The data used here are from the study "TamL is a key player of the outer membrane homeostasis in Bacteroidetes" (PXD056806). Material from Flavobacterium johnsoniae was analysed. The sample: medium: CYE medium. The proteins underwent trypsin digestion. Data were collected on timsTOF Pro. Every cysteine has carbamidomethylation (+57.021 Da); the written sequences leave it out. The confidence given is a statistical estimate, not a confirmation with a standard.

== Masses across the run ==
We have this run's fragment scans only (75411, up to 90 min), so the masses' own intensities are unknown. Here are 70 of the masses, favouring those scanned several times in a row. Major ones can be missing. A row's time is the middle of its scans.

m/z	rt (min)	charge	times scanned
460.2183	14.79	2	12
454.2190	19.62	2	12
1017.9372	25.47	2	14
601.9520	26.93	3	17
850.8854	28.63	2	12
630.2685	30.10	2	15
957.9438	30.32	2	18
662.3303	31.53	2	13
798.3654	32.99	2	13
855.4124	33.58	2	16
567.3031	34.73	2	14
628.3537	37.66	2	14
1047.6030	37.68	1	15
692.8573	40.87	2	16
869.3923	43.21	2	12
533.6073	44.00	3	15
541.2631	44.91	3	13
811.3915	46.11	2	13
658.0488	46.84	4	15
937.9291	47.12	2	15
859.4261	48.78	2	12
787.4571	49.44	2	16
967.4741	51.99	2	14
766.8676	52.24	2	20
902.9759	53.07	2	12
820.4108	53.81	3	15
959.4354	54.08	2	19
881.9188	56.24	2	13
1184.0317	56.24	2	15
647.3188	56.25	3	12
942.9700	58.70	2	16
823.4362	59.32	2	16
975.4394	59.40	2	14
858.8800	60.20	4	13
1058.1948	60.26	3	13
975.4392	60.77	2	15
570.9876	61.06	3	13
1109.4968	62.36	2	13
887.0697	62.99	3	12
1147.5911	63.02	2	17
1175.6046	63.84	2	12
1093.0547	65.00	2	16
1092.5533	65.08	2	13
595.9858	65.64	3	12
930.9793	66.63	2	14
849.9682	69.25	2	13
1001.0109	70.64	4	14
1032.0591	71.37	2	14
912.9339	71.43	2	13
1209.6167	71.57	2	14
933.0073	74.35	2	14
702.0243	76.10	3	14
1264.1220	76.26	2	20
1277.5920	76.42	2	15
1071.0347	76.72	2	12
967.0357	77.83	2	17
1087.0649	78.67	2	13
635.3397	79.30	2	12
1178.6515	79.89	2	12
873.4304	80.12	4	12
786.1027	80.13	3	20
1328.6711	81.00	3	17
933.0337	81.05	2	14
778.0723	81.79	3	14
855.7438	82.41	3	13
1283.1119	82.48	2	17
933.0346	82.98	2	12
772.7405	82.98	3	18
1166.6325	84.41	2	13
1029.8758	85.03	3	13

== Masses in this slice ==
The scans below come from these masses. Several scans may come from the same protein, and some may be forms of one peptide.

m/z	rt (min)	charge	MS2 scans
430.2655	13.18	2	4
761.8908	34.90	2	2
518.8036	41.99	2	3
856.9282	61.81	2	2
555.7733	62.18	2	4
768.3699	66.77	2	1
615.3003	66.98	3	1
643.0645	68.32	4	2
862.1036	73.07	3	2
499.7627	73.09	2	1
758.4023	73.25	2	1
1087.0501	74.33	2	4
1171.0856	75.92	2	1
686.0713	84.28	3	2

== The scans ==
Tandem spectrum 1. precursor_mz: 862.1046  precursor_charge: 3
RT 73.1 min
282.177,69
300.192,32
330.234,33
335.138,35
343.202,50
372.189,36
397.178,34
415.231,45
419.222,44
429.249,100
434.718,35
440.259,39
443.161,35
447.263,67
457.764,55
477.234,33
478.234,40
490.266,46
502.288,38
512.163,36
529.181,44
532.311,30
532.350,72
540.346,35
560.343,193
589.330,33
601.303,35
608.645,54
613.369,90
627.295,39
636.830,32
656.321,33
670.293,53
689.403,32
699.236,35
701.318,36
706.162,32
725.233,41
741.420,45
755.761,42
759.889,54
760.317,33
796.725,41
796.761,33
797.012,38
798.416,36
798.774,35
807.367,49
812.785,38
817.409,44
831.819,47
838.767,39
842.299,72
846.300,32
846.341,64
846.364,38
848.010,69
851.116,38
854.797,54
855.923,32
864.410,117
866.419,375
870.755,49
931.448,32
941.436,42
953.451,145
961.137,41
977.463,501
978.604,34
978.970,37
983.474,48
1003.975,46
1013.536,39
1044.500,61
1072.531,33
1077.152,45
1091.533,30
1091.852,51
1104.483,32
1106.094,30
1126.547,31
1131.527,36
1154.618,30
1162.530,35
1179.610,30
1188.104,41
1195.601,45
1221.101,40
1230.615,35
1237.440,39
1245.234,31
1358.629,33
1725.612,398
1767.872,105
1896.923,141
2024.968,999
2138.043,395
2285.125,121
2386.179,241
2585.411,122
Fragment assignments: 866.419 y8, 953.451 y9, 477.234 y9(2+), 1179.610 y11, 798.416 y15(2+), 855.923 y16(2+), 1767.872 y17, 1896.923 y18, 977.463 y19(2+), 2024.968 y20, 2138.043 y21, 2285.125 y22, 2386.179 y23, 300.192 b3, 447.263 b4, 560.343 b5, 1003.975 y20-18(2+), 282.177 b3-18, 429.249 b4-18, 613.369 b6-18, 532.350 a5
Candidate: VVTFIAGEGDISTDLLSPGNQAHSR 99%

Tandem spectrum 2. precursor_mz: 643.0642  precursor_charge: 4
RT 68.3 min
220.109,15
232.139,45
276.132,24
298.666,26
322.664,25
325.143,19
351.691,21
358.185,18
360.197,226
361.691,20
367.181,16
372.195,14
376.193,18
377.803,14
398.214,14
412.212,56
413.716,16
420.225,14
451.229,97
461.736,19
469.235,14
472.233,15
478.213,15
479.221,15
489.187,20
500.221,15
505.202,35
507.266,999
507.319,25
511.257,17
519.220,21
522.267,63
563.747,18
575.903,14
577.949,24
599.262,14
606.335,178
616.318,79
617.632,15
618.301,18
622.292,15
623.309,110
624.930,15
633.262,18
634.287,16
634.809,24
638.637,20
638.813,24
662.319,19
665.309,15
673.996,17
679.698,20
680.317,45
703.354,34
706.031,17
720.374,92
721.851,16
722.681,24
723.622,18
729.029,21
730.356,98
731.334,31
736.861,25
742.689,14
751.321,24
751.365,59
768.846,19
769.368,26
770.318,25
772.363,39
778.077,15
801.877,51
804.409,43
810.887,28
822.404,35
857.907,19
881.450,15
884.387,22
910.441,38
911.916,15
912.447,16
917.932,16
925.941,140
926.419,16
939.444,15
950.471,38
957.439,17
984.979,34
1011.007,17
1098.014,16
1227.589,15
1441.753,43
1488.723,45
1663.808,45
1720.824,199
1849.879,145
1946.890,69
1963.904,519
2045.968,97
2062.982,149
Fragment assignments: 232.139 y2, 360.197 y3, 507.266 y4, 606.335 y5, 720.374 y6, 1488.723 y13, 1227.589 y22(2+), 451.229 b4, 522.267 b5, 623.309 b6, 751.365 b7, 376.193 b7(2+), 822.404 b8, 950.471 b9, 730.356 b13(2+), 1663.808 b15, 1720.824 b16, 1849.879 b17, 1963.904 b18, 2062.982 b19, 703.354 y6-17, 801.877 y14-17(2+), 367.181 b7-18(2+), 804.409 b8-18, 721.851 b13-17(2+), 1946.890 b18-17, 2045.968 b19-17, 638.813 parent-17(4+), 276.132 int. QF
Candidate: DVVHATQAQMLHQFGGENVFQGR 99%

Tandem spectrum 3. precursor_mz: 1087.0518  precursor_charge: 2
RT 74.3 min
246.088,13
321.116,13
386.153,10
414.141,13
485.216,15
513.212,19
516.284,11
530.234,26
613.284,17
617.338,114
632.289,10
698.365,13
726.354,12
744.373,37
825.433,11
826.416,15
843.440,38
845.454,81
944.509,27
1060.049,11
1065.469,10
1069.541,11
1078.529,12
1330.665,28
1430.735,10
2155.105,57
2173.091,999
Fragment assignments: 516.284 y4, 617.338 y5, 845.454 y7, 944.509 y8, 1330.665 y12, 530.234 b6, 744.373 b8, 843.440 b9, 513.212 b6-17, 613.284 b7-18, 726.354 b8-18, 825.433 b9-18, 826.416 b9-17, 1078.529 parent-17(2+), 2173.091 parent
Candidate: AGVGNMTIVDGDVVDITNINR 90%

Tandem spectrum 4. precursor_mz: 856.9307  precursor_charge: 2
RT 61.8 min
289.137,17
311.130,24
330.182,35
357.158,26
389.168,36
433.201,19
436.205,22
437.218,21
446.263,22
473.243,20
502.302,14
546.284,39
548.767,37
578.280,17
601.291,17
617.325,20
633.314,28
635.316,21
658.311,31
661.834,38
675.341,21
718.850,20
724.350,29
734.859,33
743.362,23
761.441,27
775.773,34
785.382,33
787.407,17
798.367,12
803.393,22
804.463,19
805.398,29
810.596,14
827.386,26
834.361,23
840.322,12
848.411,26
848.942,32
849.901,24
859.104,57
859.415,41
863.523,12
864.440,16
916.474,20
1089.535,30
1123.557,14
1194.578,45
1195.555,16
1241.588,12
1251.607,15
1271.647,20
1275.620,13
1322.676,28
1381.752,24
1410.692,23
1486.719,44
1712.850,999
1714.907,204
Fragment assignments: 433.201 y3, 546.284 y4, 675.341 y5, 803.393 y6, 916.474 y7, 1194.578 y9, 1322.676 y10, 661.834 y10(2+), 743.362 y11(2+), 658.311 y5-17, 785.382 y6-18, 734.859 y11-17(2+), 848.411 parent-17(2+), 1712.850 parent
Candidate: NIYKDYIQEIEER 90%

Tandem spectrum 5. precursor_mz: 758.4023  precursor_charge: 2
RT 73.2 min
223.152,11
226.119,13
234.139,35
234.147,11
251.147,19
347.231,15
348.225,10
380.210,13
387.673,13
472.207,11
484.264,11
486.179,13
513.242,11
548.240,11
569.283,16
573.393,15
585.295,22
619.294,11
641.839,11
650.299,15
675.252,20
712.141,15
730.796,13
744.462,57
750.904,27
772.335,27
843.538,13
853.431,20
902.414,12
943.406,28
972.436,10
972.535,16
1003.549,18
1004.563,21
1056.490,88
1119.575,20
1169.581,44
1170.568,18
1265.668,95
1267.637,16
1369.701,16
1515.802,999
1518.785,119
Fragment assignments: 234.147 y2, 347.231 y3, 573.393 y5, 744.462 y7, 843.538 y8, 1003.549 y9, 1265.668 y11, 251.147 b2, 513.242 b4, 772.335 b6, 943.406 b8, 472.207 b8(2+), 1056.490 b9, 1169.581 b10, 585.295 b10(2+), 641.839 b11(2+), 1369.701 b12, 380.210 b3-18, 223.152 a2, 1515.802 parent
Candidate: HLFDCVGNLLISK 99%

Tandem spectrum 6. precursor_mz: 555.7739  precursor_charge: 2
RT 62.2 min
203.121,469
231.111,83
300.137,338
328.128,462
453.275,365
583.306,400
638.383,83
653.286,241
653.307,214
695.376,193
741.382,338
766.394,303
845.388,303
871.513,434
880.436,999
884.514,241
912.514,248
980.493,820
Fragment assignments: 653.307 y4, 766.394 y5, 880.436 y6, 328.128 b3-17, 203.121 a2
Candidate: MVNLEWYR 90%

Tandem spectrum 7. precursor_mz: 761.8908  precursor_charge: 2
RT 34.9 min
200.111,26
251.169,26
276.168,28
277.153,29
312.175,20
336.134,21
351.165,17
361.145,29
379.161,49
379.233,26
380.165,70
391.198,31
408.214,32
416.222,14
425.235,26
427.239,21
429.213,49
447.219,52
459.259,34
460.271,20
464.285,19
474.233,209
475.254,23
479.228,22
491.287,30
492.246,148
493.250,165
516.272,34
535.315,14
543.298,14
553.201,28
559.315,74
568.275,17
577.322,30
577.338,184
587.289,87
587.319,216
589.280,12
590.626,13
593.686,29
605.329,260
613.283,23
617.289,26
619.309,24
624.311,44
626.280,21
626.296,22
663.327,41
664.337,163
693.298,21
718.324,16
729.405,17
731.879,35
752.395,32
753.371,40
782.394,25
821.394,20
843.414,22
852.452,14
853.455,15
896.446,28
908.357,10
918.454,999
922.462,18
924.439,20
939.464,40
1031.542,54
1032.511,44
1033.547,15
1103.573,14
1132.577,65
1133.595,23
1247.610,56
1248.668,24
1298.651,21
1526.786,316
Fragment assignments: 475.254 y5, 663.327 y7, 821.394 y9, 918.454 y10, 1031.542 y11, 516.272 y11(2+), 1132.577 y12, 277.153 b2, 391.198 b3, 492.246 b4, 605.329 b5, 1247.610 b13, 474.233 b4-18, 587.319 b5-18, 843.414 b8-17, 577.338 a5, 753.371 parent-17(2+), 379.161 int. YNT
Candidate: IYNTLPGTTSAAGEK 99%

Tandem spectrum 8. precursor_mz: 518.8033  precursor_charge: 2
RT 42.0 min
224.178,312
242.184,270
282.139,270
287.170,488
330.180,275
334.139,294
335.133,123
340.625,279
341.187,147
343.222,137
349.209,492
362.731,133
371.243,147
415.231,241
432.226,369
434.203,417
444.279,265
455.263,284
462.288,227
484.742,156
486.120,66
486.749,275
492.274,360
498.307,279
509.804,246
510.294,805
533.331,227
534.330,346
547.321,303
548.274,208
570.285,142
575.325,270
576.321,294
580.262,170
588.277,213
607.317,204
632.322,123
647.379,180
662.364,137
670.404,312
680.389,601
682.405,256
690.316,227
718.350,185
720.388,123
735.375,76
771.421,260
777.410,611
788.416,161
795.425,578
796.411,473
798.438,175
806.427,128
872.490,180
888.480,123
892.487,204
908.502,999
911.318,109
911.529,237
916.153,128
Fragment assignments: 349.209 y3, 462.288 y4, 533.331 y5, 680.389 y6, 795.425 y7, 908.502 y8, 242.184 b2, 575.325 b5, 444.279 y4-18, 777.410 y7-18, 224.178 b2-18, 670.404 b6-18, 872.490 b8-18, 547.321 a5, 509.804 parent-18(2+), 510.294 parent-17(2+), 334.139 int. DFA
Candidate: KLDFAITTK 99%

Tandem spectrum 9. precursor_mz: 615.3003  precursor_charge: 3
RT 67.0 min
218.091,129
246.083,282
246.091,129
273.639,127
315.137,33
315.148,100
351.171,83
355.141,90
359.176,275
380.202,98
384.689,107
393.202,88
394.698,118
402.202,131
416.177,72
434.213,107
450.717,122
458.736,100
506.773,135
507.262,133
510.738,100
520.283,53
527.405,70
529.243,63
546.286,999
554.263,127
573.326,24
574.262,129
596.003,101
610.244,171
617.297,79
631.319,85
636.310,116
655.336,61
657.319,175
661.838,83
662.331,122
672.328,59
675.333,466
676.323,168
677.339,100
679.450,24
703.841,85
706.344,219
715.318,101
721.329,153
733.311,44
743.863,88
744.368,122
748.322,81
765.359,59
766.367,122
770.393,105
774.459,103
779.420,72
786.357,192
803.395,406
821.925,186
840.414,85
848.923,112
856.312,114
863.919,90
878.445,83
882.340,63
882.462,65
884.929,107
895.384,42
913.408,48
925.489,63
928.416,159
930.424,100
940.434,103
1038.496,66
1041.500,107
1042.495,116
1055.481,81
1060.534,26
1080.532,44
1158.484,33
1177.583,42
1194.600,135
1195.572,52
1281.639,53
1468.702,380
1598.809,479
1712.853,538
Compared with scan 4, this peptide measures about 131.03 Da heavier. Shared peaks include that scan's y4, y5, y6 and y10(2+).
Fragment assignments: 546.286 y4, 675.333 y5, 803.395 y6, 402.202 y6(2+), 458.736 y7(2+), 661.838 y10(2+), 1598.809 y12, 1712.853 y13, 246.091 b2, 359.176 b3, 765.359 b6, 928.416 b7, 1041.500 b8, 706.344 b11(2+), 416.177 y3-17, 657.319 y5-18, 786.357 y6-17, 1468.702 y11-17, 748.322 b6-17, 1042.495 b8 13C
Candidate: MNIYKDYIQEIEER 99%

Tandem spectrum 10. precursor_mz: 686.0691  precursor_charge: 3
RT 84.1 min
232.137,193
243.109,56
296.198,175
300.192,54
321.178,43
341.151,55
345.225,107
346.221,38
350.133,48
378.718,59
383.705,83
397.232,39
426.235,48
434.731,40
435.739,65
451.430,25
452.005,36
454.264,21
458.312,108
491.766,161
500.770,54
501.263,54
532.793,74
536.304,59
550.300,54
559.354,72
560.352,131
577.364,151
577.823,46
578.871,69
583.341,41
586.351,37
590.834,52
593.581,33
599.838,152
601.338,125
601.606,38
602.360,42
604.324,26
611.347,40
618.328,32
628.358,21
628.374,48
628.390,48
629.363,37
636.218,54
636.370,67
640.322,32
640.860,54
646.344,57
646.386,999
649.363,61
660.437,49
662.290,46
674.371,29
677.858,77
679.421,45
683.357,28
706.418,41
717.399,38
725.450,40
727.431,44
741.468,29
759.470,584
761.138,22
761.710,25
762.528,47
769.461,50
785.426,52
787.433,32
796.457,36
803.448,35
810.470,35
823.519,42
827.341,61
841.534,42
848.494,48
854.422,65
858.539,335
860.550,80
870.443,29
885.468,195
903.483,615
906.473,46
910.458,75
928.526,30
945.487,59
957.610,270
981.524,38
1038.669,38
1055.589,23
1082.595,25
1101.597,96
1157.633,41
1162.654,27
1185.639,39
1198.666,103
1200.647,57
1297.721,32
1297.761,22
Fragment assignments: 232.137 y2, 345.225 y3, 458.312 y4, 559.354 y5, 646.386 y6, 759.470 y7, 858.539 y8, 957.610 y9, 577.364 y11(2+), 628.374 b6, 903.483 b9, 500.770 b10(2+), 550.300 b11(2+), 1198.666 b12, 599.838 b12(2+), 1297.721 b13, 649.363 b13(2+), 629.363 y6-17, 741.468 y7-18, 1038.669 y10-18, 706.418 y14-17(2+), 611.347 b6-17, 885.468 b9-18, 491.766 b10-18(2+), 590.834 b12-18(2+), 640.860 b13-17(2+), 296.198 int. PVV, 300.192 int. VLS
Candidate: KGESLLSSTPVVVLSTILGR 99%

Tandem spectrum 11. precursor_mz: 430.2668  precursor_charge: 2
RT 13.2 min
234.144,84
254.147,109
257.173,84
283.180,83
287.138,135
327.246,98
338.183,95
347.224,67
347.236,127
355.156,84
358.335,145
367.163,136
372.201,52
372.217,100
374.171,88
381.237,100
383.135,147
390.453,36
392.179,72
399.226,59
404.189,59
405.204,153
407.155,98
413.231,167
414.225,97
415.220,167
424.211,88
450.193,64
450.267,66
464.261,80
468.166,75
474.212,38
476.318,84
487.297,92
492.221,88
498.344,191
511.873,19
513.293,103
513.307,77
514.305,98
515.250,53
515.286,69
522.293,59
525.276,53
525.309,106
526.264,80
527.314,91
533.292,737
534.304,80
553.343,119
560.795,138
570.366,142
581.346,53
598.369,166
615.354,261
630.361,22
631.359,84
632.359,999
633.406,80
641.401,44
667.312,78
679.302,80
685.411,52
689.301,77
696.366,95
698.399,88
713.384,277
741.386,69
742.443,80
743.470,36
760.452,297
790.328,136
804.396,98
Fragment assignments: 234.144 y2, 347.224 y3, 533.292 y5, 632.359 y6, 760.452 y7, 327.246 b3, 513.307 b5, 515.286 y5-18, 742.443 y7-18, 372.217 y7-17(2+), 399.226 int. VADI
Candidate: VKVADISK 95%

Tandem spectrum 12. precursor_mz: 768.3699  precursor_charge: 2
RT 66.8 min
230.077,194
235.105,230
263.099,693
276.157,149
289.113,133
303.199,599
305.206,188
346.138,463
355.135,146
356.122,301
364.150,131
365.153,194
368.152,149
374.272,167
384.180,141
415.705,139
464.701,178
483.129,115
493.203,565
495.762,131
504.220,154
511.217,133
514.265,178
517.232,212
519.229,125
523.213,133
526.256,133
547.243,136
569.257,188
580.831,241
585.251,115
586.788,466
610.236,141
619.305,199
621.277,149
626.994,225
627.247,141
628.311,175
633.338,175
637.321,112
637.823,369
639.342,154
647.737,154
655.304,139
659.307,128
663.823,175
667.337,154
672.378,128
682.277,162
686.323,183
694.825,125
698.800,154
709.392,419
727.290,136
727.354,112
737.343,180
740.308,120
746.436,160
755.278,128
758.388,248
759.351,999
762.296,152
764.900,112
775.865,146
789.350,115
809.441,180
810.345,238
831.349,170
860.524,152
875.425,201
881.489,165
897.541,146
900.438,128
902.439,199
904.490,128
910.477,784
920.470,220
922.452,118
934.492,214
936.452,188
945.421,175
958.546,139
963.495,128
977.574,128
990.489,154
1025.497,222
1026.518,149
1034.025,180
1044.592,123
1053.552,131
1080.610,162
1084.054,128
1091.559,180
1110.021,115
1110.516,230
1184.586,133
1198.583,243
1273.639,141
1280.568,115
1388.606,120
Fragment assignments: 303.199 y3, 809.441 y7, 910.477 y8, 1025.497 y9, 586.788 y10(2+), 1273.639 y11, 637.321 y11(2+), 694.825 y12(2+), 263.099 b2, 364.150 b3, 511.217 b4, 727.290 b6, 628.311 y11-18(2+), 686.323 y12-17(2+), 346.138 b3-18, 493.203 b4-18, 810.345 b7-18, 235.105 a2, 759.351 parent-18(2+)
Candidate: FDTFDTTYEIVGK 99%

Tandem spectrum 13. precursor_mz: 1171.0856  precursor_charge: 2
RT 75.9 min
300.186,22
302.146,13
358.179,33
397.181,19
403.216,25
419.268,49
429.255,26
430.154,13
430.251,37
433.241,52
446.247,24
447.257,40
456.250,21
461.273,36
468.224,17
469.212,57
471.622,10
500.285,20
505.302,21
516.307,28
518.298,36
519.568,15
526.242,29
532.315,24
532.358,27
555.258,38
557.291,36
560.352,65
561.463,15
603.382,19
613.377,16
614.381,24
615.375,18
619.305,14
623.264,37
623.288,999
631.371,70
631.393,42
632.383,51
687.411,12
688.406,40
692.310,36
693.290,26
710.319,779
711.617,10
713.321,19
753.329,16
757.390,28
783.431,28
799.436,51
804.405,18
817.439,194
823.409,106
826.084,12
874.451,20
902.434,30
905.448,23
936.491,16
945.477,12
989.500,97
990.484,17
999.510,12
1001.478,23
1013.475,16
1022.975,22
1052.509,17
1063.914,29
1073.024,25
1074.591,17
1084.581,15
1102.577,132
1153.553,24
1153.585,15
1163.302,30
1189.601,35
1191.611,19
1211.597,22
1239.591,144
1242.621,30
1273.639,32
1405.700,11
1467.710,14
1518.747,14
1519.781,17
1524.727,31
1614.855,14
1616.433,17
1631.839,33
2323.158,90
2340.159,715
Compared with scan 1, this peptide measures about 243.14 Da lighter. Recurring here: scan 1's b3, b4 and b5. Shifted by that mass: that scan's y8 to 623.288 (y6 here), y9 to 710.319 (y7 here), y11 to 936.491 (y9 here), y17 to 1524.727 (y15 here).
Fragment assignments: 469.212 y4, 526.242 y5, 623.288 y6, 710.319 y7, 823.409 y8, 936.491 y9, 1239.591 y12, 1467.710 y14, 1524.727 y15, 300.186 b3, 447.257 b4, 560.352 b5, 631.371 b6, 688.406 b7, 817.439 b8, 874.451 b9, 989.500 b10, 1102.577 b11, 1189.601 b12, 1405.700 b14, 1518.747 b15, 1631.839 b16, 692.310 y7-18, 693.290 y7-17, 429.255 b4-18, 613.377 b6-18, 799.436 b8-18, 1084.581 b11-18, 603.382 a6, 397.181 int. PGNQ, 433.241 int. TFIA, 461.273 int. VTFI
Candidate: VVTFIAGEGDISTDLLSPGNQAH 99%

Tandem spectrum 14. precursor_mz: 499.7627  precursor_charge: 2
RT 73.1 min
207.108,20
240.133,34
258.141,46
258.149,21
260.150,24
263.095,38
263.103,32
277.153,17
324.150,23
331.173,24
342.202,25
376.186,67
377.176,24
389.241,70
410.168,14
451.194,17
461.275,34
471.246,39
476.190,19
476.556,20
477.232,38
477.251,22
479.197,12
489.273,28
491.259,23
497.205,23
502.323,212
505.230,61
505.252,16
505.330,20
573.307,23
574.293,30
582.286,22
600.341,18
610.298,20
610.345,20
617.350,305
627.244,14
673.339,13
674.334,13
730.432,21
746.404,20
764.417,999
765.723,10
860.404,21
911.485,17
Fragment assignments: 389.241 y3, 502.323 y4, 617.350 y5, 764.417 y6, 911.485 y7, 497.205 b4, 258.149 y2-18, 746.404 y6-18, 479.197 b4-18, 491.259 parent-17(2+), 263.103 int. FD, 342.202 int. DII, 376.186 int. FDI, 410.168 int. FFD, 471.246 int. DIIE, 489.273 int. FDII
Candidate: SFFDIIEK 99%

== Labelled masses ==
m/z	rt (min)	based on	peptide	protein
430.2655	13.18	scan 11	VKVADISK	UBA/THIF-type NAD/FAD binding protein (A5FG62)
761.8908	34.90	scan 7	IYNTLPGTTSAAGEK	Aconitase (A0A1M5U7Q9)
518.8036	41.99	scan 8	KLDFAITTK	DNA-binding transcriptional regulator, LysR family (A0A1M5RXY0)
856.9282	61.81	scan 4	NIYKDYIQEIEER	Aconitase (A0A1M5U7Q9)
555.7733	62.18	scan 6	MVNLEWYR	DNA-binding transcriptional regulator, LysR family (A0A1M5RXY0)
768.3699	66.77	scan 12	FDTFDTTYEIVGK	DNA-binding transcriptional regulator, LysR family (A0A1M5RXY0)
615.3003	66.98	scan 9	MNIYKDYIQEIEER	Aconitase (A0A1M5U7Q9)
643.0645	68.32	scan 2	DVVHATQAQMLHQFGGENVFQGR	Aconitase (A0A1M5U7Q9)
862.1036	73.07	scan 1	VVTFIAGEGDISTDLLSPGNQAHSR	Aconitase (A0A1M5U7Q9)
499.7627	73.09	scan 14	SFFDIIEK	DNA-binding transcriptional regulator, LysR family (A0A1M5RXY0)
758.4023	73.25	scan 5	HLFDCVGNLLISK	DNA-binding transcriptional regulator, LysR family (A0A1M5RXY0)
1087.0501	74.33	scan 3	AGVGNMTIVDGDVVDITNINR	UBA/THIF-type NAD/FAD binding protein (A5FG62)
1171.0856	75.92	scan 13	VVTFIAGEGDISTDLLSPGNQAH	Aconitase (A0A1M5U7Q9)
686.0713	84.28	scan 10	KGESLLSSTPVVVLSTILGR	Aconitase (A0A1M5U7Q9)

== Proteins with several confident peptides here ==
- Scans 1, 2, 4, 7, 9, 10 and 13: 7 peptides of Aconitase (SAMN05444388_11335, A0A1M5U7Q9). These scans cover residues 1-14, 53-67, 174-198, 585-607 and 876-895 of its 923 residues.
- Scans 3 and 11: 2 peptides of UBA/THIF-type NAD/FAD binding protein (Fjoh_2776, A5FG62). These scans cover residues 44-64 and 156-163 of its 237 residues.
- Scans 5, 6, 8, 12 and 14: 5 peptides of DNA-binding transcriptional regulator, LysR family (SAMN05444388_10954, A0A1M5RXY0). These scans cover residues 1-8, 101-113, 135-143, 145-157 and 284-291 of its 301 residues.